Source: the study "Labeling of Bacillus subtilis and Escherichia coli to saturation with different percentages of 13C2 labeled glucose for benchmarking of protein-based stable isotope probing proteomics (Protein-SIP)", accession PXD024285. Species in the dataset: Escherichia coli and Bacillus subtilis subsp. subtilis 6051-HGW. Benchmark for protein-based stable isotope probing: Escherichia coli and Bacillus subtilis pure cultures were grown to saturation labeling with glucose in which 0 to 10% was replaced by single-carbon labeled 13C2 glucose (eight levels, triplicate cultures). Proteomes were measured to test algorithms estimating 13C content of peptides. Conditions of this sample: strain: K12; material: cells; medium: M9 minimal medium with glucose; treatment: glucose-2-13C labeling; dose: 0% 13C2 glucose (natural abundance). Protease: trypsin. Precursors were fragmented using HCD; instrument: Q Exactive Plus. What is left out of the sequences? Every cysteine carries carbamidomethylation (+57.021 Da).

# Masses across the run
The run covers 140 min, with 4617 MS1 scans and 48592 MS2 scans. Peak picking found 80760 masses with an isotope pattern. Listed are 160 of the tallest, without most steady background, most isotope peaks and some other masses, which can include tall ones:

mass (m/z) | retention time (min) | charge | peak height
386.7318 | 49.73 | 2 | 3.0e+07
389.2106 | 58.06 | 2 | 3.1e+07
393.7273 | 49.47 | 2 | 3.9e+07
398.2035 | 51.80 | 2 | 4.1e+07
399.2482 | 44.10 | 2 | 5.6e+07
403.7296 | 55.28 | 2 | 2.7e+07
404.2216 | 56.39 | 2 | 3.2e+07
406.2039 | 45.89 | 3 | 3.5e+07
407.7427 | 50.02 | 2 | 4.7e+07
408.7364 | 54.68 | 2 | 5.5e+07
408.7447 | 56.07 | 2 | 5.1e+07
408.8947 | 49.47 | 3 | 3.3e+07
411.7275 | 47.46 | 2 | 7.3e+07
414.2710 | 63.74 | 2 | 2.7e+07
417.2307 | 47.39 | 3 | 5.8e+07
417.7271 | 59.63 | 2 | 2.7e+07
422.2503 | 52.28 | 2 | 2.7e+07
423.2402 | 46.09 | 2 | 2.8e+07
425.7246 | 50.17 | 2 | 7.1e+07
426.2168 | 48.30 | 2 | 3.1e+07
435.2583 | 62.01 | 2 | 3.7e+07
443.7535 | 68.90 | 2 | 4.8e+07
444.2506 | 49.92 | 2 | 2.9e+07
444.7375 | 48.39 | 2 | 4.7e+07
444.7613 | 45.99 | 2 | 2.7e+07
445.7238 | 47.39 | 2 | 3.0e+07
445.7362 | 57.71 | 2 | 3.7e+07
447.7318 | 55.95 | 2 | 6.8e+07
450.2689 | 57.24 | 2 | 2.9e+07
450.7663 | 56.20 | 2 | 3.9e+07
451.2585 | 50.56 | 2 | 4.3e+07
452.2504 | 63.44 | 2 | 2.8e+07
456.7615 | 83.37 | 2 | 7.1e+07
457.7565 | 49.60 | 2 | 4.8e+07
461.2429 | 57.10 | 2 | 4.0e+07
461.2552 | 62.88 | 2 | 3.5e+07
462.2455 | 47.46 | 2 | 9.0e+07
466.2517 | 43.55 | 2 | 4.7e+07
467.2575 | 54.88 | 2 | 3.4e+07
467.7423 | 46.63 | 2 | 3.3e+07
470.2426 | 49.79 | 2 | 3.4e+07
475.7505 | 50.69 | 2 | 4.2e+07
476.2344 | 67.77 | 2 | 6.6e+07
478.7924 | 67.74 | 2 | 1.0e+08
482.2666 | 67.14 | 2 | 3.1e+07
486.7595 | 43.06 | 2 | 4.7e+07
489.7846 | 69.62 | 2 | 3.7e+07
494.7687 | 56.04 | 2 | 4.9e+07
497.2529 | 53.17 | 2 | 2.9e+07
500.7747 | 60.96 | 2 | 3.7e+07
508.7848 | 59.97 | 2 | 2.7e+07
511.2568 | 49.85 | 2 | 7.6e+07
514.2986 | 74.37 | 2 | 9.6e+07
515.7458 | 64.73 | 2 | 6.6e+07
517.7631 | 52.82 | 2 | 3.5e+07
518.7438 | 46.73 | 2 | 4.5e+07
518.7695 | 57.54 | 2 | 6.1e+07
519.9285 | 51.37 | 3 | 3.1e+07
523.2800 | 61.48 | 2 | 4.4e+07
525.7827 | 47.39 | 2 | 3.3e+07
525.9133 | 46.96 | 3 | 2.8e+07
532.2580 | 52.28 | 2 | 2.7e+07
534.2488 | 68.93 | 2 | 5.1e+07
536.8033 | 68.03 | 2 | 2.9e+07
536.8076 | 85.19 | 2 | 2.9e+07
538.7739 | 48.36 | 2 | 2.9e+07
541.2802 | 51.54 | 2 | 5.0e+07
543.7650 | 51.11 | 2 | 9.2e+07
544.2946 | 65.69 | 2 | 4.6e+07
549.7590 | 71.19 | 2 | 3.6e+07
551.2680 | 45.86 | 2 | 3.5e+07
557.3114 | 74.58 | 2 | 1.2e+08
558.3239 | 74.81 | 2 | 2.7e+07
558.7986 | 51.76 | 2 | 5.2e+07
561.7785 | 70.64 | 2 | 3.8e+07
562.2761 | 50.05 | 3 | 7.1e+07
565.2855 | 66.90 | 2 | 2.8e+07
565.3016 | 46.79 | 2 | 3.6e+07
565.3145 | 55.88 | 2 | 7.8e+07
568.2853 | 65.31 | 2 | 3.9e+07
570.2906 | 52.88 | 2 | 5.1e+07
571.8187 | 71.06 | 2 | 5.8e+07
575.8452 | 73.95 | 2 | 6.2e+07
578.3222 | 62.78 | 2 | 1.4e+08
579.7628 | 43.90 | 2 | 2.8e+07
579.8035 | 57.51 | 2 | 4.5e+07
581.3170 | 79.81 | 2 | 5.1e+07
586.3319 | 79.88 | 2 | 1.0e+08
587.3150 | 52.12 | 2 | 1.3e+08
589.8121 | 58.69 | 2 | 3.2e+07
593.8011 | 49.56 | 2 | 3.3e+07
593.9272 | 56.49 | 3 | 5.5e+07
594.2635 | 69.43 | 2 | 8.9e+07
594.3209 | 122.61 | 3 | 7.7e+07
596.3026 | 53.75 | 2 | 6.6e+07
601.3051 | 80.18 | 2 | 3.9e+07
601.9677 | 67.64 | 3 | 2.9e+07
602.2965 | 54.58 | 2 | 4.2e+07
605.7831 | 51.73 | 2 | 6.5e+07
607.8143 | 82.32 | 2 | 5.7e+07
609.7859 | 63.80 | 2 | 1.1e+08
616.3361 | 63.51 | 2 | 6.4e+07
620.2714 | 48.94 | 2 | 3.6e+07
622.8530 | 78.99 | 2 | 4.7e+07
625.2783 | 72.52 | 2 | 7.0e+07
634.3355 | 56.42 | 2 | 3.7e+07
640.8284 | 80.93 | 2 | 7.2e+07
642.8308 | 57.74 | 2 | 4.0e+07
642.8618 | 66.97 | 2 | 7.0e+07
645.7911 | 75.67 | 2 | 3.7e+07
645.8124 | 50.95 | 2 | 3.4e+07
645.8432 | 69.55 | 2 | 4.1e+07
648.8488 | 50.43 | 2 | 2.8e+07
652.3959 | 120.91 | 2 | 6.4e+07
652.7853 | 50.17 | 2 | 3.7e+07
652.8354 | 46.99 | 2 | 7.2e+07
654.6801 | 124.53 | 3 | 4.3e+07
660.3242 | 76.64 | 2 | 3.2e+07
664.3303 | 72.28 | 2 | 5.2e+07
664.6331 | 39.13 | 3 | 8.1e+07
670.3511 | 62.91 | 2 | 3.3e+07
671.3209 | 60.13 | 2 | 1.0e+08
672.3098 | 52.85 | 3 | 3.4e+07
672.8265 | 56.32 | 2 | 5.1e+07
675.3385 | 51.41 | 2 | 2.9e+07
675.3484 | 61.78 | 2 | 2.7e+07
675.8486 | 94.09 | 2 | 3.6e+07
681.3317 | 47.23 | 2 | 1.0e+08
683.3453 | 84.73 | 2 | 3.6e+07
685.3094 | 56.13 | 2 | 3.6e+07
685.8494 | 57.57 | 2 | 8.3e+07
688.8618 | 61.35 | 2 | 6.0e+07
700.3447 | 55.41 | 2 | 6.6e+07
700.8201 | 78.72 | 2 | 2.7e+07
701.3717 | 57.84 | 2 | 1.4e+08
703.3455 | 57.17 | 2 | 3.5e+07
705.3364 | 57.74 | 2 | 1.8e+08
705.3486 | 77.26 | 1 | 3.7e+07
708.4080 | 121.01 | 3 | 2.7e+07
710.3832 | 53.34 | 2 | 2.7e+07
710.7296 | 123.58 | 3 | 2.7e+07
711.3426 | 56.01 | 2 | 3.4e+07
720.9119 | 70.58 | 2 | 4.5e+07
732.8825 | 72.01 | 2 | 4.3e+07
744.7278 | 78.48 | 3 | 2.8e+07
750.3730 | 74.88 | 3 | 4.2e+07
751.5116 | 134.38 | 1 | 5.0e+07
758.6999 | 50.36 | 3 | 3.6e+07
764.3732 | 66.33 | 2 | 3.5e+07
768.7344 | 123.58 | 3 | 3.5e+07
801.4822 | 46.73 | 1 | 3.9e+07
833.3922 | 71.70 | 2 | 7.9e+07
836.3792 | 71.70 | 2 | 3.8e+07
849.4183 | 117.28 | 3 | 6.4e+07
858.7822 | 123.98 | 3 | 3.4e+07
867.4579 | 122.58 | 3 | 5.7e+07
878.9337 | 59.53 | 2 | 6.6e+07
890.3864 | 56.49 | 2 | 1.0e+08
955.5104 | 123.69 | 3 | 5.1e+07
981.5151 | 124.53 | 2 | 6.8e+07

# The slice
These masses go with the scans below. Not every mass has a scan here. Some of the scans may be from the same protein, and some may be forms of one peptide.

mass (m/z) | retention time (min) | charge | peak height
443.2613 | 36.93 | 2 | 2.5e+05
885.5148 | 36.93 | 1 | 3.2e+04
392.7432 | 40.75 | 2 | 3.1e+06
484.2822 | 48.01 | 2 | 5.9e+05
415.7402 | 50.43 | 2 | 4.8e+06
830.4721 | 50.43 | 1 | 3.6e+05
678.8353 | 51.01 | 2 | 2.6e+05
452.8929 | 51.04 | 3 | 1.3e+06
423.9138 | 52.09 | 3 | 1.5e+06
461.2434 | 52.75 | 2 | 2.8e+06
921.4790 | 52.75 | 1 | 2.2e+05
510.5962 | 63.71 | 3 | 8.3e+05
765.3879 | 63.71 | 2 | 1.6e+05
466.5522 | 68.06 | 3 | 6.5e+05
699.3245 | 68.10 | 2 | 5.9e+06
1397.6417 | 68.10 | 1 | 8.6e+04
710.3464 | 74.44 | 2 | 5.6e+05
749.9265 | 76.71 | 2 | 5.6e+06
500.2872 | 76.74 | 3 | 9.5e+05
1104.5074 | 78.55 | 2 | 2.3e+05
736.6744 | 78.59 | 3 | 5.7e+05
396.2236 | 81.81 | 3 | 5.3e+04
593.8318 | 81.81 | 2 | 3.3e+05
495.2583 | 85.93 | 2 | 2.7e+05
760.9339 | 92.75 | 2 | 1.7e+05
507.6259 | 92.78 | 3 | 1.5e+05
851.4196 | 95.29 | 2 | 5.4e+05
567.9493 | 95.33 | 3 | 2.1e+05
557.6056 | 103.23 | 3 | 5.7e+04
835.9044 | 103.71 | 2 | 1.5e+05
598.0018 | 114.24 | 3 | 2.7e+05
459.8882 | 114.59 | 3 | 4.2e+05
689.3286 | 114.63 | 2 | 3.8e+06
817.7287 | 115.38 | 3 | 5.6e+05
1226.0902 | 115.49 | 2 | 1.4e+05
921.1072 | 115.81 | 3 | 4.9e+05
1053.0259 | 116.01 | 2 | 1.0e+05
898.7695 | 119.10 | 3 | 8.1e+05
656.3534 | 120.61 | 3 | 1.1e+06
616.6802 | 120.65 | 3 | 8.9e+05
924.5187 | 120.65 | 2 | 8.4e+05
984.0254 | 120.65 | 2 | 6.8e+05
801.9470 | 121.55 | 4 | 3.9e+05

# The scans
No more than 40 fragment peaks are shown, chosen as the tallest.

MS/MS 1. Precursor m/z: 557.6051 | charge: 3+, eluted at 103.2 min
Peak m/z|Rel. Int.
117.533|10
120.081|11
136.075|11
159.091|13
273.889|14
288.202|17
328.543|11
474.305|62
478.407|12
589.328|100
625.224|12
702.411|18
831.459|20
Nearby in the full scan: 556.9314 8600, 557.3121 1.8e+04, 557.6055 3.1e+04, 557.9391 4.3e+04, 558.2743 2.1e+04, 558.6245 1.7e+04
Top hit: QFNYSAEELDSVIR (0.90)
Protein: Glutamate synthase [NADPH] large chain (gltB, P09831)
Peak identities: 288.202 is y2, 474.305 is y4, 589.328 is y5, 702.411 is y6, 831.459 is y7, 120.081 is Imm-F, 136.075 is Imm-Y

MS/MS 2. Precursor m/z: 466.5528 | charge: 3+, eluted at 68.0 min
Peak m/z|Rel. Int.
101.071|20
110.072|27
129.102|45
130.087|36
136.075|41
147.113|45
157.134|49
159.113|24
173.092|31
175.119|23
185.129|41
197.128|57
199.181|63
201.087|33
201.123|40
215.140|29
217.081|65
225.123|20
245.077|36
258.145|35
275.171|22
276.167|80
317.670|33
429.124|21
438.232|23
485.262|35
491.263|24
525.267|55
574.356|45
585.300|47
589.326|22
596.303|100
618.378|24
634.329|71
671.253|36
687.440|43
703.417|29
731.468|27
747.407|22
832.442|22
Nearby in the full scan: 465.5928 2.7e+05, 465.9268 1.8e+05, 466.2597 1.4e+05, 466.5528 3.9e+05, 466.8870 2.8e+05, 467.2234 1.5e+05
Top hit: ELDDDTLASYQK (0.90)
Protein: Glutamate synthase [NADPH] large chain (gltB, P09831)
Peak identities: 147.113 is y1, 275.171 is y2, 438.232 is y3, 525.267 is y4, 596.303 is y5, 129.102 is y1-H2O, 130.087 is y1-NH3, 258.145 is y2-NH3, 225.123 is b2-H2O, 671.253 is b6-H2O, 215.140 is a2, 101.071 is Imm-Q, 136.075 is Imm-Y

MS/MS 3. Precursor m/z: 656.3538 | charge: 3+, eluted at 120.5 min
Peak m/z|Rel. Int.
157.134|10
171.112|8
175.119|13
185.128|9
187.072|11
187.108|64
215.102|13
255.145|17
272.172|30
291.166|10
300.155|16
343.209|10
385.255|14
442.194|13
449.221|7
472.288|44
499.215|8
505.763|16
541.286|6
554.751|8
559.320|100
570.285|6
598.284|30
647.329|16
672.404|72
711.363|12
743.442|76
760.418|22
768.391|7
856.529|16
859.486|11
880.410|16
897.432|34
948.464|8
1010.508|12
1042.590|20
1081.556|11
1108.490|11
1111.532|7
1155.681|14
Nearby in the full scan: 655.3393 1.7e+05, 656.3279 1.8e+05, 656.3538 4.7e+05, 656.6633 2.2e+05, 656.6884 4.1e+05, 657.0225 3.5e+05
Top hit: DVPTNEGVLGEIALSSLPR (0.99)
Protein: Glutamate synthase [NADPH] large chain (gltB, P09831)
Peak identities: 175.119 is y1, 272.172 is y2, 385.255 is y3, 472.288 is y4, 559.320 is y5, 672.404 is y6, 743.442 is y7, 856.529 is y8, 1042.590 is y10, 1155.681 is y11, 215.102 is b2, 1111.532 is b11, 255.145 is y2-NH3, 187.108 is a2, 157.134 is IA-CO internal, 171.112 is LG internal, 185.128 is IA internal, 187.072 is EG internal, 300.155 is LGE internal, 442.194 is PTNE internal, 499.215 is PTNEG internal, 598.284 is PTNEGV internal
Apparently also in the isolation window: RVPYMLVCGDKEVESGK [z=3] - 291.166 is y3, 760.418 is b6, 859.486 is b7, 948.464 is y9, 1108.490 is y10

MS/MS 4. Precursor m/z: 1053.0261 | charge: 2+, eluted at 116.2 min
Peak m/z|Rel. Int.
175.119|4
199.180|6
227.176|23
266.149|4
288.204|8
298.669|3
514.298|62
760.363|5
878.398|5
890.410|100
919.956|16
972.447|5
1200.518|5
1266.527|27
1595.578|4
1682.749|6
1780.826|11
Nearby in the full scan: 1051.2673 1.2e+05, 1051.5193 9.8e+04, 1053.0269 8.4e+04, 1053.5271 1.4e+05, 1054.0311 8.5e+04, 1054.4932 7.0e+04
Top hit: LLVPPAWQNNPDMDPELR (0.99)
Protein: Glutamate synthase [NADPH] large chain (gltB, P09831)
Peak identities: 175.119 is y1, 288.204 is y2, 514.298 is y4, 760.363 is y6, 972.447 is y8, 1200.518 is y10, 1682.749 is y14, 890.410 is y15++, 227.176 is b2, 199.180 is a2, 266.149 is PPA internal

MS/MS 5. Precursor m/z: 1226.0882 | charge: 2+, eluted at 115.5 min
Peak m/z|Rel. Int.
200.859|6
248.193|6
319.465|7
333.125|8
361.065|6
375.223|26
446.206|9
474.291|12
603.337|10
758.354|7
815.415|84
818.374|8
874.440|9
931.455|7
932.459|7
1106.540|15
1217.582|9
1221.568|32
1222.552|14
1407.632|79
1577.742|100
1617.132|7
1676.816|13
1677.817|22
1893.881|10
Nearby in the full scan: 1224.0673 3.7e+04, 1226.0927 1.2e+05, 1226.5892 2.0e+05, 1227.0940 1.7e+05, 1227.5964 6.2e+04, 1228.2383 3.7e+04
Top hit: LITCASEVGIWDYQPDEVVEK (0.99)
Protein: Glutamate synthase [NADPH] large chain (gltB, P09831)
Peak identities: 375.223 is y3, 474.291 is y4, 603.337 is y5, 815.415 is y7, 1106.540 is y9, 1221.568 is y10, 1407.632 is y11, 1577.742 is y13, 1676.816 is y14, 874.440 is b8, 931.455 is b9, 1217.582 is parent-NH3++, 333.125 is TCA internal, 446.206 is ITCA internal, 932.459 is b9 iso1, 1677.817 is y14 iso1

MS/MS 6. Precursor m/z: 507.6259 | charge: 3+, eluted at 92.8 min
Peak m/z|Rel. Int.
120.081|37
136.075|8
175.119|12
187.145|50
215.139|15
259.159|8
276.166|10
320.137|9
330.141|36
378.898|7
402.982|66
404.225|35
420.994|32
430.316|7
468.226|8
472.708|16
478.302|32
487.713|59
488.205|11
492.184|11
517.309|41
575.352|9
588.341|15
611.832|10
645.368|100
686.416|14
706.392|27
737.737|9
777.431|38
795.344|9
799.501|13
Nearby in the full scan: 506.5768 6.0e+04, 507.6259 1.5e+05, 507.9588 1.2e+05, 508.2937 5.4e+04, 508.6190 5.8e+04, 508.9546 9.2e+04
Top hit: LPVPAPMAVGAIQTR (0.99)
Protein: Glutamate synthase [NADPH] large chain (gltB, P09831)
Peak identities: 175.119 is y1, 276.166 is y2, 404.225 is y3, 517.309 is y4, 259.159 is y4++, 588.341 is y5, 645.368 is y6, 478.302 is b5, 575.352 is b6, 706.392 is b7, 777.431 is b8, 468.226 is PAPMA internal

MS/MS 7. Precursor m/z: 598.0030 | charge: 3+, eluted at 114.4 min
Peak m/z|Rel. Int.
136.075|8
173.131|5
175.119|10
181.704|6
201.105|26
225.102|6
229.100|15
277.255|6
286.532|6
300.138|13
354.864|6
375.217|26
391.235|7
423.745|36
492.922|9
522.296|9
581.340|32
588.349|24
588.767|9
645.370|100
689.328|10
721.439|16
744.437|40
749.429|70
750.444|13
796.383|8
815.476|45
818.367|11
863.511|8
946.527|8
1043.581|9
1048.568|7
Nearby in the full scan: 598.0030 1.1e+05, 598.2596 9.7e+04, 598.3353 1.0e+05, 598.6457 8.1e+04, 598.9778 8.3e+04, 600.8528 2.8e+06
Relative to scan 6, the neutral mass is about 271.13 Da heavier. The peaks in common include scan 6's y1, y5 and y6. Moved by the same mass: that scan's b5 to 749.429 (b7 here), b8 to 1048.568 (b10 here).
Top hit: DRLPVPAPMAVGAIQTR (0.99)
Protein: Glutamate synthase [NADPH] large chain (gltB, P09831)
Peak identities: 175.119 is y1, 588.349 is y5, 645.370 is y6, 744.437 is y7, 815.476 is y8, 946.527 is y9, 1043.581 is y10, 522.296 is y10++, 581.340 is b5, 749.429 is b7, 375.217 is b7++, 423.745 is b8++, 1048.568 is b10, 721.439 is a7, 201.105 is PM-CO internal, 229.100 is PM internal, 300.138 is APM internal

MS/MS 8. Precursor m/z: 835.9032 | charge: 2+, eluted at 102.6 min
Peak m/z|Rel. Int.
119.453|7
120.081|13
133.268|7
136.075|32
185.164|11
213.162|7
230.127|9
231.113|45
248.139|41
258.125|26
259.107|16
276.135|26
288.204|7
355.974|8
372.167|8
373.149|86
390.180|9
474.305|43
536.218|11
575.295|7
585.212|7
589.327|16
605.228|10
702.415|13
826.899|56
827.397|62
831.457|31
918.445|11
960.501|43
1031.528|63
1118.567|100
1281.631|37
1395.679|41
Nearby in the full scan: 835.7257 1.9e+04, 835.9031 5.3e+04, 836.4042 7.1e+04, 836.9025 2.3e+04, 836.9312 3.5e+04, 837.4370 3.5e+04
The same neutral mass as scan 1, at another charge. Recurring here: scan 1's y2, y4, y5, y6 and y7.
Top hit: QFNYSAEELDSVIR (0.99)
Protein: Glutamate synthase [NADPH] large chain (gltB, P09831)
Peak identities: 288.204 is y2, 474.305 is y4, 589.327 is y5, 702.415 is y6, 831.457 is y7, 960.501 is y8, 1031.528 is y9, 1118.567 is y10, 1281.631 is y11, 1395.679 is y12, 276.135 is b2, 390.180 is b3, 258.125 is b2-H2O, 259.107 is b2-NH3, 372.167 is b3-H2O, 373.149 is b3-NH3, 536.218 is b4-NH3, 248.139 is a2, 826.899 is parent-H2O++, 827.397 is parent-NH3++, 185.164 is VI-CO internal, 213.162 is VI internal, 120.081 is Imm-F, 136.075 is Imm-Y

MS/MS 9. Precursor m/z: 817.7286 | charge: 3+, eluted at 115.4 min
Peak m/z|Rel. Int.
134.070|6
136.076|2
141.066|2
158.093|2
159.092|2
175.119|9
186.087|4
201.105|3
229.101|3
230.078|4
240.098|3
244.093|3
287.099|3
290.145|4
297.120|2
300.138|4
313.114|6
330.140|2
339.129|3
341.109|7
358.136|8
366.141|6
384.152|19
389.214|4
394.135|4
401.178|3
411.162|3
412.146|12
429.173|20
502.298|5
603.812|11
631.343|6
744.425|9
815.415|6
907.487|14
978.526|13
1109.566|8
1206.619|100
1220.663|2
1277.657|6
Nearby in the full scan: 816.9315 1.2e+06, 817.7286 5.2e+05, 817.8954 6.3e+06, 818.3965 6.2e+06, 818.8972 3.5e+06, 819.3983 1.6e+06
Top hit: LITCASEVGIWDYQPDEVVEK (0.60)
Protein: Glutamate synthase [NADPH] large chain (gltB, P09831), if the peptide is right
Peak identities: 815.415 is y7, 136.076 is Imm-Y, 159.092 is Imm-W

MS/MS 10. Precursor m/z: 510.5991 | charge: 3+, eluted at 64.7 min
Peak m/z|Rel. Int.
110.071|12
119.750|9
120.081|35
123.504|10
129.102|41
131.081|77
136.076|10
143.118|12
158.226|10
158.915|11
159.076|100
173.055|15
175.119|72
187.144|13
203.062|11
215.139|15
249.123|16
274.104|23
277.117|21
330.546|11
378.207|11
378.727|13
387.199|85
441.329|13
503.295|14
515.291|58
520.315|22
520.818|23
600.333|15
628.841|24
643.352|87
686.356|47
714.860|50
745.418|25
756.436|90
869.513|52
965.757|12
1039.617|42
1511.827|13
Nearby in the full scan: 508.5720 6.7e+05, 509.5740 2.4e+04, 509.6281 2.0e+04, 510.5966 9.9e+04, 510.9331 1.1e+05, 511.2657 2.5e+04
Top hit: TGDGCGLLLQKPDR (0.90)
Protein: Glutamate synthase [NADPH] large chain (gltB, P09831)
Peak identities: 175.119 is y1, 387.199 is y3, 515.291 is y4, 643.352 is y5, 756.436 is y6, 378.727 is y6++, 869.513 is y7, 1039.617 is y9, 520.315 is y9++, 600.333 is y10++, 628.841 is y11++, 686.356 is y12++, 714.860 is y13++, 159.076 is b2, 274.104 is b3, 131.081 is a2, 173.055 is GD internal, 520.818 is y9++ iso1

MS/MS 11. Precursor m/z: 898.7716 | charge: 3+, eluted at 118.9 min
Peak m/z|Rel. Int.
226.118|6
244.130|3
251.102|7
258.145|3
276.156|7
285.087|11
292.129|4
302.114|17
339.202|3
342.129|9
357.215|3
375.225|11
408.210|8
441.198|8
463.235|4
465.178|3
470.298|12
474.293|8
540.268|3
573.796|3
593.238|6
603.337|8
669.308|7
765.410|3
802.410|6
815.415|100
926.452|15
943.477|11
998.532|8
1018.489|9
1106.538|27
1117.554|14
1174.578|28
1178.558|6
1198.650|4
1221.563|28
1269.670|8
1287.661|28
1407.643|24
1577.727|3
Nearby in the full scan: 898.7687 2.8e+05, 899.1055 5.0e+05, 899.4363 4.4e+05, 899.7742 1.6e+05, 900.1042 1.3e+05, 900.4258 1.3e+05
Relative to scan 5, the neutral mass is about 243.13 Da heavier. Recurring here: scan 5's y3, y4, y5, y7, y9, y10 and y11. Shifted by that mass: that scan's b8 to 1117.554 (b10 here), b9 to 1174.578 (b11 here).
Top hit: DKLITCASEVGIWDYQPDEVVEK (0.99)
Protein: Glutamate synthase [NADPH] large chain (gltB, P09831)
Peak identities: 276.156 is y2, 375.225 is y3, 474.293 is y4, 603.337 is y5, 815.415 is y7, 408.210 is y7++, 943.477 is y8, 1106.538 is y9, 1221.563 is y10, 1407.643 is y11, 244.130 is b2, 357.215 is b3, 470.298 is b4, 802.410 is b7, 1018.489 is b9, 1117.554 is b10, 1174.578 is b11, 1287.661 is b12, 258.145 is y2-H2O, 926.452 is y8-NH3, 463.235 is y8-H2O++, 226.118 is b2-H2O, 339.202 is b3-H2O, 292.129 is YQ internal, 302.114 is WD internal, 342.129 is PDE internal, 441.198 is PDEV internal, 465.178 is WDY internal, 540.268 is PDEVV internal, 593.238 is WDYQ internal, 669.308 is PDEVVE internal

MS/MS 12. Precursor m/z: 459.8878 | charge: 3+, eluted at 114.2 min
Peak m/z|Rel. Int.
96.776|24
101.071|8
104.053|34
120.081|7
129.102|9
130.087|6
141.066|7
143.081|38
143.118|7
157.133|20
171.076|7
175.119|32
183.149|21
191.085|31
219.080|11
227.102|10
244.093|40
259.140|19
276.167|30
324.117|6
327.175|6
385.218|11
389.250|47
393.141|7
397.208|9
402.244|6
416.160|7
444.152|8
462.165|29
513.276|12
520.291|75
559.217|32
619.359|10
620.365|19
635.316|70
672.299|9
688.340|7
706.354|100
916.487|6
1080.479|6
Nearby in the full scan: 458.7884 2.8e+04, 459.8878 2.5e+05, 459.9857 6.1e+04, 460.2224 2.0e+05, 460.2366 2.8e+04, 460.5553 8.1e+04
Top hit: SMQDPIADMLTR (0.99)
Protein: Small ribosomal subunit protein uS8 (rpsH, P0A7W9)
Peak identities: 175.119 is y1, 276.167 is y2, 389.250 is y3, 520.291 is y4, 635.316 is y5, 706.354 is y6, 916.487 is y8, 219.080 is b2, 462.165 is b4, 559.217 is b5, 672.299 is b6, 259.140 is y2-NH3, 688.340 is y6-H2O, 444.152 is b4-H2O, 191.085 is a2, 244.093 is QD internal, 397.208 is DPIA internal, 101.071 is Imm-Q, 104.053 is Imm-M

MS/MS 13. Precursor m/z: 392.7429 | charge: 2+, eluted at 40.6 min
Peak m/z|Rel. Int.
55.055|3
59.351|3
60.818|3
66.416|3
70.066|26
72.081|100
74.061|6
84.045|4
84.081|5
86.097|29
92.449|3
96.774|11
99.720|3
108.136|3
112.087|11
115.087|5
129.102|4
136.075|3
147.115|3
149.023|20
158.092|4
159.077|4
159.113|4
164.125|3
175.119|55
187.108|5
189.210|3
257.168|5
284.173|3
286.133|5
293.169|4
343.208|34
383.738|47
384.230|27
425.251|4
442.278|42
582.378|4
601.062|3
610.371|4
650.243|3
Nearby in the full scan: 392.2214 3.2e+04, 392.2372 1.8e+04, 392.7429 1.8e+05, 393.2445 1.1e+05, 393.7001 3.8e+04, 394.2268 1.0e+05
Top hit: unidentified

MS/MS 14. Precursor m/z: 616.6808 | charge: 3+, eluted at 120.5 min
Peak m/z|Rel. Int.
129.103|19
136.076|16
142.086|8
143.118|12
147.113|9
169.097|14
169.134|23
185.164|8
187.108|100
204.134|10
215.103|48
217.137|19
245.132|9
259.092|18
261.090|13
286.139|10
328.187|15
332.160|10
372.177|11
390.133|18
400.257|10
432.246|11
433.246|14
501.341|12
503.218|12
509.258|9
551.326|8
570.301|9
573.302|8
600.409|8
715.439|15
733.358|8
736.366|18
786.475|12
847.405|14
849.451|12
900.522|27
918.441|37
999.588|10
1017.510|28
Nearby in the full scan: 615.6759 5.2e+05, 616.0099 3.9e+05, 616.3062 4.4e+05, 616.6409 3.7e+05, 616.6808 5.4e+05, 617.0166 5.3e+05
Top hit: FGVTPAYLVNADVIQIK (0.99)
Protein: Glutamate synthase [NADPH] large chain (gltB, P09831)
Peak identities: 147.113 is y1, 501.341 is y4, 600.409 is y5, 715.439 is y6, 786.475 is y7, 900.522 is y8, 999.588 is y9, 573.302 is b6, 736.366 is b7, 849.451 is b8, 129.103 is y1-H2O, 286.139 is ADV internal, 332.160 is PAY internal, 136.076 is Imm-Y
Apparently also in the isolation window: DVLMEEIVANYHANTK [z=3] - 215.103 is b2, 328.187 is b3, 570.301 is y5, 847.405 is y7, 918.441 is y8, 1017.510 is y9

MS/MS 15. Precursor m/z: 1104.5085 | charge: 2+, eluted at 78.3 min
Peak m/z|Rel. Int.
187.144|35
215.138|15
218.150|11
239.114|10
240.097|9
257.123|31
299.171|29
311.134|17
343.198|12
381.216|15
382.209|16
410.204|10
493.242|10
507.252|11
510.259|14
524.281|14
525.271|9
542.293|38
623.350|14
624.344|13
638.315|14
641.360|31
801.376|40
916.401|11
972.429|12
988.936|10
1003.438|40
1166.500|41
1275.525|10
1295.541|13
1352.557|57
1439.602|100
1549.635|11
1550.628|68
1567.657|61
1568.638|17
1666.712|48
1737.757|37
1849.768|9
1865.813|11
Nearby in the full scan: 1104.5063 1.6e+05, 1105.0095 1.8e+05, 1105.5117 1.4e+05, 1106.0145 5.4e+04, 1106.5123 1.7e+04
Top hit: TLQQAVQSGEYSDYQEYAK (0.99)
Protein: Glutamate synthase [NADPH] large chain (gltB, P09831)
Peak identities: 218.150 is y2, 381.216 is y3, 510.259 is y4, 638.315 is y5, 801.376 is y6, 916.401 is y7, 1003.438 is y8, 1166.500 is y9, 1295.541 is y10, 1352.557 is y11, 1439.602 is y12, 1567.657 is y13, 1666.712 is y14, 1737.757 is y15, 1865.813 is y16, 215.138 is b2, 343.198 is b3, 542.293 is b5, 641.360 is b6, 1549.635 is y13-H2O, 1550.628 is y13-NH3, 988.936 is y17-NH3++, 524.281 is b5-H2O, 525.271 is b5-NH3, 623.350 is b6-H2O, 624.344 is b6-NH3, 187.144 is a2, 257.123 is QQ internal, 299.171 is QAV internal

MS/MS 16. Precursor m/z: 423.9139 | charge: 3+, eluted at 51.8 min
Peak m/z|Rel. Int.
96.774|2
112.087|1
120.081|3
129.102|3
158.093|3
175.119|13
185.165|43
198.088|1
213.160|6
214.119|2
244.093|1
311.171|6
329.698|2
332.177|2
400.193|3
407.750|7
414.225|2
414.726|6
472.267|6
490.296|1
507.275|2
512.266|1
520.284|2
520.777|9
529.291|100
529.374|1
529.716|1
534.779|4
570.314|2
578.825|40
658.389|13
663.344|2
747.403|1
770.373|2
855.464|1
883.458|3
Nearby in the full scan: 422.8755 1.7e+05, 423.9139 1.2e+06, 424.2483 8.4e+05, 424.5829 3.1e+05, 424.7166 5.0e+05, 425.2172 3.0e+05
Top hit: LVNERPATTLR (0.99)
Protein: Glutamate synthase [NADPH] large chain (gltB, P09831)
Peak identities: 175.119 is y1, 490.296 is y4, 658.389 is y6, 329.698 is y6++, 407.750 is y7++, 472.267 is y8++, 529.291 is y9++, 578.825 is y10++, 213.160 is b2, 158.093 is y1-NH3, 520.284 is y9-H2O++, 520.777 is y9-NH3++, 570.314 is y10-NH3++, 185.165 is a2, 214.119 is VN internal, 244.093 is NE internal, 400.193 is NER internal, 112.087 is Imm-R-NH3

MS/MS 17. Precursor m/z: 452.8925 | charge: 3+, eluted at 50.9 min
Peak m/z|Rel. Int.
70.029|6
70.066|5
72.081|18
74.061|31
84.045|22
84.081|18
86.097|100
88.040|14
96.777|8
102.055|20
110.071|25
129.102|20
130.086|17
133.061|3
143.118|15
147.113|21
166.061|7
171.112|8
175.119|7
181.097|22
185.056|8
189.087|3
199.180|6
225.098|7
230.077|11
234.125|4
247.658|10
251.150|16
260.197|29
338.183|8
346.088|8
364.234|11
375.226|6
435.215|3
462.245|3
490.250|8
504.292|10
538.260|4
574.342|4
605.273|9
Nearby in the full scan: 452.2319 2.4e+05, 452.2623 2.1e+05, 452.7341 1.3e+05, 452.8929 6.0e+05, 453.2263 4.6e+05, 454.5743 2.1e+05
Top hit: ILHSAETDDDLK (0.98)
Protein: Glutamate synthase [NADPH] large chain (gltB, P09831)
Peak identities: 147.113 is y1, 74.061 is y1++, 260.197 is y2, 375.226 is y3, 490.250 is y4, 605.273 is y5, 364.234 is b3, 129.102 is y1-H2O, 130.086 is y1-NH3, 504.292 is b5-H2O, 199.180 is a2, 225.098 is HS internal, 251.150 is LH internal, 338.183 is LHS internal, 346.088 is DDD internal, 84.045 is Imm-E-H2O, 84.081 is Imm-K-NH3, 86.097 is Imm-L/I, 88.040 is Imm-D, 102.055 is Imm-E, 110.071 is Imm-H

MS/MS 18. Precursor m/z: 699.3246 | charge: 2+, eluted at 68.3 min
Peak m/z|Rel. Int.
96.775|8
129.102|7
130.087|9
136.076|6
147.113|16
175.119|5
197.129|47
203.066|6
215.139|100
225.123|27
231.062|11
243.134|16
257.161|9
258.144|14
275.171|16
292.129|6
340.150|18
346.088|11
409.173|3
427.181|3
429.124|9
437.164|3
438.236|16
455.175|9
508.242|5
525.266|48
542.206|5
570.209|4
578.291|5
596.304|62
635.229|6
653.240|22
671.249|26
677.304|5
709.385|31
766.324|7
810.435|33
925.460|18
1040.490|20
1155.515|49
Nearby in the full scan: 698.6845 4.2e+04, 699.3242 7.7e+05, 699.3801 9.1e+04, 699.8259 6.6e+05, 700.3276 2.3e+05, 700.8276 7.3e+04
Same neutral mass as scan 2, at another charge and at about the same time. Recurring here: scan 2's y1, y2, y3, y4 and y5.
Top hit: ELDDDTLASYQK (0.99)
Protein: Glutamate synthase [NADPH] large chain (gltB, P09831)
Peak identities: 147.113 is y1, 275.171 is y2, 438.236 is y3, 525.266 is y4, 596.304 is y5, 709.385 is y6, 810.435 is y7, 925.460 is y8, 1040.490 is y9, 1155.515 is y10, 243.134 is b2, 129.102 is y1-H2O, 130.087 is y1-NH3, 257.161 is y2-H2O, 258.144 is y2-NH3, 508.242 is y4-NH3, 578.291 is y5-H2O, 225.123 is b2-H2O, 340.150 is b3-H2O, 455.175 is b4-H2O, 570.209 is b5-H2O, 671.249 is b6-H2O, 215.139 is a2, 203.066 is DD-CO internal, 231.062 is DD internal, 292.129 is YQ internal, 346.088 is DDD internal, 136.076 is Imm-Y

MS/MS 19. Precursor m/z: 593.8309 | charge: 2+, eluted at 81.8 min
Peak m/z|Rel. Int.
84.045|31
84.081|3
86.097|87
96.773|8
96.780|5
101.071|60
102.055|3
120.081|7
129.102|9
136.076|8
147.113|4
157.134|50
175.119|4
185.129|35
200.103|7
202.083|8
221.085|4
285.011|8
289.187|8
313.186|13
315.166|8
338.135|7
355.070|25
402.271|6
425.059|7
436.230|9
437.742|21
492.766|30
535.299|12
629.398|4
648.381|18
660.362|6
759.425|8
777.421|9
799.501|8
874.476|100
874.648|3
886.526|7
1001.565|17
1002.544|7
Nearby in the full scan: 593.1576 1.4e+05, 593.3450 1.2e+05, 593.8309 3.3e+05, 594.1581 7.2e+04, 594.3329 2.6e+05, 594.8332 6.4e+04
Top hit: IAQPELVNFR (0.99)
Protein: Multifunctional Ser/Thr-tRNA deacylase ProXp-y (proXp-y, P64484)
Peak identities: 175.119 is y1, 436.230 is y3, 535.299 is y4, 648.381 is y5, 777.421 is y6, 874.476 is y7, 437.742 is y7++, 1002.544 is y8, 185.129 is b2, 313.186 is b3, 492.766 is y8-H2O++, 157.134 is a2, 200.103 is AQ internal, 84.045 is Imm-E-H2O, 86.097 is Imm-L/I, 101.071 is Imm-Q, 102.055 is Imm-E, 120.081 is Imm-F
Apparently also in the isolation window: LADSGLNIIAAK [z=2] - 147.113 is y1, 289.187 is y3, 402.271 is y4, 629.398 is y6, 799.501 is y8, 1001.565 is y10

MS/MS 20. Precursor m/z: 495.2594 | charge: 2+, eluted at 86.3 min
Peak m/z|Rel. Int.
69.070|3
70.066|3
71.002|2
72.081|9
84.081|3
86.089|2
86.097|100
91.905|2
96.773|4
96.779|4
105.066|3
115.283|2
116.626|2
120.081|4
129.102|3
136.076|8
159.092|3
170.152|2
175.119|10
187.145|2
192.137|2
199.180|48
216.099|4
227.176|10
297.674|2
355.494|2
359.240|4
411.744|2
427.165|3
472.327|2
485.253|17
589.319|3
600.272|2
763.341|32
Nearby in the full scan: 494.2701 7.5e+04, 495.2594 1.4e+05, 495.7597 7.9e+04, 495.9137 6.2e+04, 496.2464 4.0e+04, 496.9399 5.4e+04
Top hit: IIYDYFR (0.90)
Protein: Glutamate synthase [NADPH] large chain (gltB, P09831)
Peak identities: 175.119 is y1, 485.253 is y3, 600.272 is y4, 763.341 is y5, 227.176 is b2, 199.180 is a2, 86.097 is Imm-L/I, 120.081 is Imm-F, 136.076 is Imm-Y

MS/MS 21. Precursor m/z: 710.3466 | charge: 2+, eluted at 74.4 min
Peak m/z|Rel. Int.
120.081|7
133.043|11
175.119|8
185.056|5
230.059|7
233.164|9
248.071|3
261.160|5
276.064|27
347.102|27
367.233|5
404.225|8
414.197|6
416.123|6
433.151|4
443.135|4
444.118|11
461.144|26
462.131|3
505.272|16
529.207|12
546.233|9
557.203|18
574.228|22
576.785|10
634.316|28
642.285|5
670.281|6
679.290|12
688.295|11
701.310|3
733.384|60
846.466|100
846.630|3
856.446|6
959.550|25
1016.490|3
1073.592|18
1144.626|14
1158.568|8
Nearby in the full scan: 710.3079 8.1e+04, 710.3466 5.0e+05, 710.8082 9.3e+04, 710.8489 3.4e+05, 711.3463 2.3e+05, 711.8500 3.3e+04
Top hit: CDANIIVETASAR (0.99)
Protein: Glutamate synthase [NADPH] large chain (gltB, P09831)
Peak identities: 175.119 is y1, 404.225 is y4, 505.272 is y5, 634.316 is y6, 733.384 is y7, 846.466 is y8, 959.550 is y9, 1073.592 is y10, 1144.626 is y11, 276.064 is b2, 347.102 is b3, 461.144 is b4, 574.228 is b5, 443.135 is b4-H2O, 444.118 is b4-NH3, 557.203 is b5-NH3, 670.281 is b6-NH3, 133.043 is a1, 248.071 is a2, 433.151 is a4, 546.233 is a5, 414.197 is DANI internal

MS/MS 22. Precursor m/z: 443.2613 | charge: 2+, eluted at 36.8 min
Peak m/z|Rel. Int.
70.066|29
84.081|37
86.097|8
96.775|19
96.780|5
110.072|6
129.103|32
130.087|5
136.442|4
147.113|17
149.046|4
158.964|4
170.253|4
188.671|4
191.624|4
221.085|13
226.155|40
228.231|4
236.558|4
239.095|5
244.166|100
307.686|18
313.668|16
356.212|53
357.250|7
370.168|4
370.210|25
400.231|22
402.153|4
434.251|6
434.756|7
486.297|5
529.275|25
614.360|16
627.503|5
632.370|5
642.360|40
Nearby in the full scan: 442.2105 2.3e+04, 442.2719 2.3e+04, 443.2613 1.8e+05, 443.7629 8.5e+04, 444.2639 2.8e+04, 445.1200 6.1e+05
Top hit: RKDELPK (0.98)
Protein: Small ribosomal subunit protein uS8 (rpsH, P0A7W9)
Peak identities: 147.113 is y1, 244.166 is y2, 357.250 is y3, 486.297 is y4, 400.231 is b3, 529.275 is b4, 642.360 is b5, 370.210 is b6++, 129.103 is y1-H2O, 130.087 is y1-NH3, 226.155 is y2-H2O, 614.360 is a5, 70.066 is Imm-P, 84.081 is Imm-K-NH3, 86.097 is Imm-L/I

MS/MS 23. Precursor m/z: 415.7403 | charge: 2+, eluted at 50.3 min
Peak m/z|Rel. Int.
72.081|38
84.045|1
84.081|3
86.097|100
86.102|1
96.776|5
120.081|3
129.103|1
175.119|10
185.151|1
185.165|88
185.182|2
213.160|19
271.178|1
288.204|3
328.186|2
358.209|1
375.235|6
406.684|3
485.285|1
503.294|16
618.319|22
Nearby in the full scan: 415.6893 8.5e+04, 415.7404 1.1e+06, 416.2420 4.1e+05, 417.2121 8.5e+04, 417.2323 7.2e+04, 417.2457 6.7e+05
Top hit: LVDQSLR (0.99)
Protein: Glutamate synthase [NADPH] large chain (gltB, P09831)
Peak identities: 175.119 is y1, 288.204 is y2, 375.235 is y3, 503.294 is y4, 618.319 is y5, 213.160 is b2, 328.186 is b3, 271.178 is y2-NH3, 358.209 is y3-NH3, 485.285 is y4-H2O, 185.165 is a2, 72.081 is Imm-V, 84.045 is Imm-Q-NH3, 86.097 is Imm-L/I

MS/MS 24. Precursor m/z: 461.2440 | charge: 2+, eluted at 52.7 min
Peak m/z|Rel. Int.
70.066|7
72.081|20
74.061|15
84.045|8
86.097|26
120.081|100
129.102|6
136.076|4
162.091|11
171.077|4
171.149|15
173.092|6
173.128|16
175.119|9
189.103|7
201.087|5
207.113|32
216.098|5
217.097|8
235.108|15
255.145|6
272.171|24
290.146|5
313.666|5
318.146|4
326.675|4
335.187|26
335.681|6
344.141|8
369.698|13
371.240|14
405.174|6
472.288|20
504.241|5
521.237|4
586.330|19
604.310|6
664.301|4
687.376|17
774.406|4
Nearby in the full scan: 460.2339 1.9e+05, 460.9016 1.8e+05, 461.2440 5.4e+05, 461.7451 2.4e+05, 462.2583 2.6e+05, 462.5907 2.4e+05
Top hit: FSTNTVPR (0.99)
Protein: Glutamate synthase [NADPH] large chain (gltB, P09831)
Peak identities: 175.119 is y1, 272.171 is y2, 371.240 is y3, 472.288 is y4, 586.330 is y5, 687.376 is y6, 774.406 is y7, 235.108 is b2, 255.145 is y2-NH3, 335.187 is y6-H2O++, 335.681 is y6-NH3++, 217.097 is b2-H2O, 318.146 is b3-H2O, 207.113 is a2, 216.098 is TN internal, 70.066 is Imm-P, 72.081 is Imm-V, 74.061 is Imm-T, 120.081 is Imm-F

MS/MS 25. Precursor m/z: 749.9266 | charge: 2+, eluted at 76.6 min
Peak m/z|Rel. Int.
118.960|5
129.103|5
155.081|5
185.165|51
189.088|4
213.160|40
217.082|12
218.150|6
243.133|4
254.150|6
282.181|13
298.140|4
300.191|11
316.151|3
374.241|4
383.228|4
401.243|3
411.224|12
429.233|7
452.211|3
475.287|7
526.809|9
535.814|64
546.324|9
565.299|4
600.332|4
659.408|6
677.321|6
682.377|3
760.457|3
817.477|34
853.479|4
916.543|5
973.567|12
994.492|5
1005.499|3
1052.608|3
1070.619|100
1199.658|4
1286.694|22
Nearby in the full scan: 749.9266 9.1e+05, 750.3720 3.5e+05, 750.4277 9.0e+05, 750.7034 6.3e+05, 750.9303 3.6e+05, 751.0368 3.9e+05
Top hit: LVSEPGVGTIATGVAK (0.99)
Protein: Glutamate synthase [NADPH] large chain (gltB, P09831)
Peak identities: 218.150 is y2, 374.241 is y4, 475.287 is y5, 546.324 is y6, 659.408 is y7, 760.457 is y8, 817.477 is y9, 916.543 is y10, 973.567 is y11, 1070.619 is y12, 535.814 is y12++, 1199.658 is y13, 600.332 is y13++, 1286.694 is y14, 213.160 is b2, 300.191 is b3, 429.233 is b4, 682.377 is b7, 129.103 is y1-H2O, 1052.608 is y12-H2O, 526.809 is y12-H2O++, 282.181 is b3-H2O, 411.224 is b4-H2O, 565.299 is b6-H2O, 185.165 is a2, 155.081 is PG internal, 189.088 is SE-CO internal, 217.082 is SE internal, 254.150 is PGV internal, 298.140 is VSE-H2O internal, 316.151 is VSE internal

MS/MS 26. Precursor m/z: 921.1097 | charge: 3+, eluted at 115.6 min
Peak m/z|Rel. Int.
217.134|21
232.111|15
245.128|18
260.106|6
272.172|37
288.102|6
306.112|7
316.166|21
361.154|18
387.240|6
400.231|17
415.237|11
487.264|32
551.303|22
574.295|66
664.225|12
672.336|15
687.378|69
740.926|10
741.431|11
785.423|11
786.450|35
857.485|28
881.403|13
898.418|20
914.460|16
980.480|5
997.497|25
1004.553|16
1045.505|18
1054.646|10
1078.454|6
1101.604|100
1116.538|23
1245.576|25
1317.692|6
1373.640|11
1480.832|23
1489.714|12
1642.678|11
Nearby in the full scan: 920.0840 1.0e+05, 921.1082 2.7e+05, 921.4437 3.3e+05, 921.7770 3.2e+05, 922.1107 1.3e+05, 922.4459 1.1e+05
Top hit: VLGENGQEAVGSMGDDTPFAVLSSQPR (0.99)
Protein: Glutamate synthase [NADPH] large chain (gltB, P09831)
Peak identities: 272.172 is y2, 400.231 is y3, 487.264 is y4, 574.295 is y5, 687.378 is y6, 786.450 is y7, 857.485 is y8, 1004.553 is y9, 1101.604 is y10, 551.303 is y10++, 1317.692 is y12, 1489.714 is y14, 898.418 is b9, 997.497 is b10, 881.403 is b9-NH3, 980.480 is b10-NH3, 217.134 is PF-CO internal, 245.128 is PF internal, 316.166 is PFA internal, 415.237 is PFAV internal
Apparently also in the isolation window: SMSYQEAMELSYFGAK [z=2] - 306.112 is b3, 672.336 is y6, 785.423 is y7, 914.460 is y8, 1045.505 is y9, 1116.538 is y10, 1245.576 is y11, 1373.640 is y12

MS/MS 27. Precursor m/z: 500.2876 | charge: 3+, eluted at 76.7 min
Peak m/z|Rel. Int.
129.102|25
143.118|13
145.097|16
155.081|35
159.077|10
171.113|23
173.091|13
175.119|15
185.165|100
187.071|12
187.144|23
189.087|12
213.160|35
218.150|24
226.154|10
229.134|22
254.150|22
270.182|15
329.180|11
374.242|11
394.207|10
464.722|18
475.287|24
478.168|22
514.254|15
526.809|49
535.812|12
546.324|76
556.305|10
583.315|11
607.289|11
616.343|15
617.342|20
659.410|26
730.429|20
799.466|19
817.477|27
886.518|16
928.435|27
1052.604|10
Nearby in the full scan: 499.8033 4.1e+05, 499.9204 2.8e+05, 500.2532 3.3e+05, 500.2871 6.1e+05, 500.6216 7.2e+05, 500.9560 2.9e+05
The same neutral mass as scan 25, in a different charge state and at about the same time. Recurring here: that scan's b2, y2, y4, y5, y6, y7, y9 and y12++.
Top hit: LVSEPGVGTIATGVAK (0.99)
Protein: Glutamate synthase [NADPH] large chain (gltB, P09831)
Peak identities: 218.150 is y2, 374.242 is y4, 475.287 is y5, 546.324 is y6, 659.410 is y7, 817.477 is y9, 535.812 is y12++, 213.160 is b2, 583.315 is b6, 129.102 is y1-H2O, 799.466 is y9-H2O, 1052.604 is y12-H2O, 526.809 is y12-H2O++, 185.165 is a2, 143.118 is VA-CO internal, 145.097 is AT-CO internal, 155.081 is PG internal, 159.077 is GT internal, 171.113 is VA internal, 173.091 is AT internal, 254.150 is PGV internal, 329.180 is ATGV internal

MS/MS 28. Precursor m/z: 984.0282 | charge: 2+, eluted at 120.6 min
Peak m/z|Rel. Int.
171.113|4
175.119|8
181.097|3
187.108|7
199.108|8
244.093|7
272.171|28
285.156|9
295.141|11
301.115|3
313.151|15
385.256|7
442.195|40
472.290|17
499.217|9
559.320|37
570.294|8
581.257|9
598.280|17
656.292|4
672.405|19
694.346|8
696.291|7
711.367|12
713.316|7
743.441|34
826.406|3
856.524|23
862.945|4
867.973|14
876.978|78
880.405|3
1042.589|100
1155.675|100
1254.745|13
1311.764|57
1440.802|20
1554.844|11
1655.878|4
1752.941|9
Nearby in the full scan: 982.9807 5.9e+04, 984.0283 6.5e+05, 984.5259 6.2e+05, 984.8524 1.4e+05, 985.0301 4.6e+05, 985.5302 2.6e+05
Same neutral mass as scan 3, at another charge and at about the same time. Shared peaks include that scan's y3, y4, y5, y6, y7, y8, y10 and y11.
Top hit: DVPTNEGVLGEIALSSLPR (0.99)
Protein: Glutamate synthase [NADPH] large chain (gltB, P09831)
Peak identities: 175.119 is y1, 272.171 is y2, 385.256 is y3, 472.290 is y4, 559.320 is y5, 672.405 is y6, 743.441 is y7, 856.524 is y8, 1042.589 is y10, 1155.675 is y11, 1254.745 is y12, 1311.764 is y13, 1440.802 is y14, 1554.844 is y15, 1655.878 is y16, 1752.941 is y17, 876.978 is y17++, 656.292 is b6, 713.316 is b7, 867.973 is y17-H2O++, 696.291 is b7-NH3, 187.108 is a2, 171.113 is LG internal, 181.097 is PT-H2O internal, 199.108 is PT internal, 244.093 is NE internal, 295.141 is PTN-H2O internal, 301.115 is NEG internal, 313.151 is PTN internal, 442.195 is PTNE internal, 499.217 is PTNEG internal, 598.280 is PTNEGV internal

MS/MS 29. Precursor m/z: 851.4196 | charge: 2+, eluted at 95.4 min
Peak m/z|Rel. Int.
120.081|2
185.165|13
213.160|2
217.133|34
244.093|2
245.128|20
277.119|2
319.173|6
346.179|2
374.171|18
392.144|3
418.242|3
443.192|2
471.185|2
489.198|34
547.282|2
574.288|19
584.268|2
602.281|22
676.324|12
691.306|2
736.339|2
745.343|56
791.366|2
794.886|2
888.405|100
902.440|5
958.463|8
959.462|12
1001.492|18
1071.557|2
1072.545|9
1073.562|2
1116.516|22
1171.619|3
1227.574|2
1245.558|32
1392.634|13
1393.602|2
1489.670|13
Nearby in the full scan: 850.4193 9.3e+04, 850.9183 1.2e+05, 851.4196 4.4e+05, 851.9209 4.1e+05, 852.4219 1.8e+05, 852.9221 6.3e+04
Top hit: LVPFEDLPDEEVGSR (0.99)
Protein: Glutamate synthase [NADPH] large chain (gltB, P09831)
Peak identities: 319.173 is y3, 418.242 is y4, 547.282 is y5, 676.324 is y6, 888.405 is y8, 1001.492 is y9, 1116.516 is y10, 1245.558 is y11, 1392.634 is y12, 1489.670 is y13, 745.343 is y13++, 794.886 is y14++, 213.160 is b2, 245.128 is y2-NH3, 736.339 is y13-H2O++, 185.165 is a2, 277.119 is FE internal, 374.171 is PFE internal, 392.144 is FED internal, 489.198 is PFED internal, 602.281 is PFEDL internal, 120.081 is Imm-F

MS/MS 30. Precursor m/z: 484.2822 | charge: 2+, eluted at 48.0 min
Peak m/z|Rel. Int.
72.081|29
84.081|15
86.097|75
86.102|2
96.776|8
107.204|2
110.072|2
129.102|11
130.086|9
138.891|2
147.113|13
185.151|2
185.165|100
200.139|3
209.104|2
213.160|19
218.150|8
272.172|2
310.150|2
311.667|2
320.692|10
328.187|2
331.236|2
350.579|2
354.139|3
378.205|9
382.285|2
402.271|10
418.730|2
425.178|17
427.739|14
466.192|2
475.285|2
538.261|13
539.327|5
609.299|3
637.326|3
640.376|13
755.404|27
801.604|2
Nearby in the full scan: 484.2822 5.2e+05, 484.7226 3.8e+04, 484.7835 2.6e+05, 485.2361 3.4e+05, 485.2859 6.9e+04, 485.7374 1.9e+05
Top hit: LVDTHAIAK (0.99)
Protein: Glutamate synthase [NADPH] large chain (gltB, P09831)
Peak identities: 147.113 is y1, 218.150 is y2, 331.236 is y3, 402.271 is y4, 539.327 is y5, 640.376 is y6, 320.692 is y6++, 755.404 is y7, 378.205 is y7++, 427.739 is y8++, 213.160 is b2, 328.187 is b3, 637.326 is b6, 129.102 is y1-H2O, 130.086 is y1-NH3, 200.139 is y2-H2O, 418.730 is y8-H2O++, 185.165 is a2, 209.104 is HA internal, 310.150 is THA internal, 354.139 is DTH internal, 425.178 is DTHA internal, 72.081 is Imm-V, 84.081 is Imm-K-NH3, 86.097 is Imm-L/I, 110.072 is Imm-H

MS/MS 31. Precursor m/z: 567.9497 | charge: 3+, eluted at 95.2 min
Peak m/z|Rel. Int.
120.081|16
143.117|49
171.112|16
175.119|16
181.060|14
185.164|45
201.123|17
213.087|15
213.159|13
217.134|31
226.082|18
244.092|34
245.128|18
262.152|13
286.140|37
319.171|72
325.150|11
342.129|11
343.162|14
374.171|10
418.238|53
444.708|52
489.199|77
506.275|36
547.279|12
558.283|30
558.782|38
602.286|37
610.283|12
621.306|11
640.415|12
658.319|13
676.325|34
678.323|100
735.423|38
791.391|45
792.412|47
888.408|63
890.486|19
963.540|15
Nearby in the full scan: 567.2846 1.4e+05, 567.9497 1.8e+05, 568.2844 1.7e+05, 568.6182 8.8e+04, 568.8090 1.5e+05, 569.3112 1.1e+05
The same neutral mass as scan 29, at another charge and at about the same time. The peaks in common include that scan's b2, y3, y4, y5, y6 and y8.
Top hit: LVPFEDLPDEEVGSR (0.99)
Protein: Glutamate synthase [NADPH] large chain (gltB, P09831)
Peak identities: 175.119 is y1, 262.152 is y2, 319.171 is y3, 418.238 is y4, 547.279 is y5, 676.325 is y6, 888.408 is y8, 444.708 is y8++, 213.159 is b2, 245.128 is y2-NH3, 658.319 is y6-H2O, 185.164 is a2, 286.140 is EVG internal, 342.129 is PDE internal, 374.171 is PFE internal, 489.199 is PFED internal, 120.081 is Imm-F

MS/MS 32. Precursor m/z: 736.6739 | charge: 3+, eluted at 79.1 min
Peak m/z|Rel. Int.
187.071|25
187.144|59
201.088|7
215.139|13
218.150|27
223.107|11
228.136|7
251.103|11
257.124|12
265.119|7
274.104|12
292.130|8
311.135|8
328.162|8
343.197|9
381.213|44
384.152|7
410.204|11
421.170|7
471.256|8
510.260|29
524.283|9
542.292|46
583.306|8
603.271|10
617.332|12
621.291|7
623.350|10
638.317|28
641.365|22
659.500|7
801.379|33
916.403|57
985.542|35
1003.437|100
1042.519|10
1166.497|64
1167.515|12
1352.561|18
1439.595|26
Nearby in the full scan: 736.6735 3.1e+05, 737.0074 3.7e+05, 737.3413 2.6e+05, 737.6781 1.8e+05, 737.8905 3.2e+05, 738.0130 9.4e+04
The same neutral mass as scan 15, at another charge. The peaks in common include scan 15's y4, y5, y6, y7, y8, y9, y11 and y12.
Top hit: TLQQAVQSGEYSDYQEYAK (0.99)
Protein: Glutamate synthase [NADPH] large chain (gltB, P09831)
Peak identities: 218.150 is y2, 381.213 is y3, 510.260 is y4, 638.317 is y5, 801.379 is y6, 916.403 is y7, 1003.437 is y8, 1166.497 is y9, 1352.561 is y11, 1439.595 is y12, 215.139 is b2, 343.197 is b3, 471.256 is b4, 542.292 is b5, 641.365 is b6, 1042.519 is b10, 621.291 is y5-NH3, 524.283 is b5-H2O, 623.350 is b6-H2O, 187.144 is a2, 187.071 is GE internal, 223.107 is YS-CO internal, 228.136 is VQ internal, 251.103 is YS internal, 257.124 is QQ internal, 274.104 is SGE internal, 292.130 is YQ internal, 328.162 is QQA internal, 421.170 is YQE internal

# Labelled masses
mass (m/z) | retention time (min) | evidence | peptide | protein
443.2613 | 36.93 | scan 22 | RKDELPK | rpsH
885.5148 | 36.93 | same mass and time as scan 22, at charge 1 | RKDELPK | rpsH
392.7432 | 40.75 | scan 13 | unlabelled | -
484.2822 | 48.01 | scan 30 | LVDTHAIAK | gltB
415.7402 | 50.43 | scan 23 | LVDQSLR | gltB
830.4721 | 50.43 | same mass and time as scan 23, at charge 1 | LVDQSLR | gltB
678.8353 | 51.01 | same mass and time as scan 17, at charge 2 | ILHSAETDDDLK | gltB
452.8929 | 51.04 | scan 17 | ILHSAETDDDLK | gltB
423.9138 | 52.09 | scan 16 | LVNERPATTLR | gltB
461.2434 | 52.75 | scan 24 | FSTNTVPR | gltB
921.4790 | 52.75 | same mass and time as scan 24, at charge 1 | FSTNTVPR | gltB
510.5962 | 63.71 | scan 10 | TGDGCGLLLQKPDR | gltB
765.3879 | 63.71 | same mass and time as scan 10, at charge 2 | TGDGCGLLLQKPDR | gltB
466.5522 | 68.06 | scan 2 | ELDDDTLASYQK | gltB
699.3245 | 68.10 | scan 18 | ELDDDTLASYQK | gltB
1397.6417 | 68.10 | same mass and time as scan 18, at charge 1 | ELDDDTLASYQK | gltB
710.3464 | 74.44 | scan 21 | CDANIIVETASAR | gltB
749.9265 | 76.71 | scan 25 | LVSEPGVGTIATGVAK | gltB
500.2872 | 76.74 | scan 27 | LVSEPGVGTIATGVAK | gltB
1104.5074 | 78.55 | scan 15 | TLQQAVQSGEYSDYQEYAK | gltB
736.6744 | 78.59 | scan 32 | TLQQAVQSGEYSDYQEYAK | gltB
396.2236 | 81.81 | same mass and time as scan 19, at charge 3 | IAQPELVNFR | proXp-y
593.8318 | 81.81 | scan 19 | IAQPELVNFR | proXp-y
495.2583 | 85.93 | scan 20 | IIYDYFR | gltB
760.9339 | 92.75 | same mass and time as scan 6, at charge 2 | LPVPAPMAVGAIQTR | gltB
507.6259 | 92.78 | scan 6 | LPVPAPMAVGAIQTR | gltB
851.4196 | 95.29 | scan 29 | LVPFEDLPDEEVGSR | gltB
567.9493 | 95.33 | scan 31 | LVPFEDLPDEEVGSR | gltB
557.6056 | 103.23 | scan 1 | QFNYSAEELDSVIR | gltB
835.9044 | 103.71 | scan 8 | QFNYSAEELDSVIR | gltB
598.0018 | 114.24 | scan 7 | DRLPVPAPMAVGAIQTR | gltB
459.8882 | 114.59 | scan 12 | SMQDPIADMLTR | rpsH
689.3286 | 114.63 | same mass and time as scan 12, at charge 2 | SMQDPIADMLTR | rpsH
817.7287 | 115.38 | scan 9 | LITCASEVGIWDYQPDEVVEK (uncertain) | gltB, if the peptide is right
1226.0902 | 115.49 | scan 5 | LITCASEVGIWDYQPDEVVEK | gltB
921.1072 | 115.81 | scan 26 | VLGENGQEAVGSMGDDTPFAVLSSQPR | gltB
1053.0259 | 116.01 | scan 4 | LLVPPAWQNNPDMDPELR | gltB
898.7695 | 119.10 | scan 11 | DKLITCASEVGIWDYQPDEVVEK | gltB
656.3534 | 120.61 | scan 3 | DVPTNEGVLGEIALSSLPR | gltB
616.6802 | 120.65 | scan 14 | FGVTPAYLVNADVIQIK | gltB
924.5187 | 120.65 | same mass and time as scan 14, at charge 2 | FGVTPAYLVNADVIQIK | gltB
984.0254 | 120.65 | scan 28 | DVPTNEGVLGEIALSSLPR | gltB
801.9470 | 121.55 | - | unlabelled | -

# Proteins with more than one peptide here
- Scans 1, 2, 3, 4, 5, 6, 7, 8, 10, 11, 14, 15, 16, 17, 18, 20, 21, 23, 24, 25, 26, 27, 28, 29, 30, 31 and 32: 21 peptides of Glutamate synthase [NADPH] large chain (gltB, P09831). These scans cover residues 51-64, 118-136, 218-225, 303-320, 366-388, 406-417, 433-507, 621-657, 685-693, 802-831, 915-931 and 1000-1015 of its 1486 residues. Scan 9 may belong here too.
- Scans 12 and 22: 2 peptides of Small ribosomal subunit protein uS8 (rpsH, P0A7W9). These scans cover residues 2-13 and 88-94 of its 130 residues.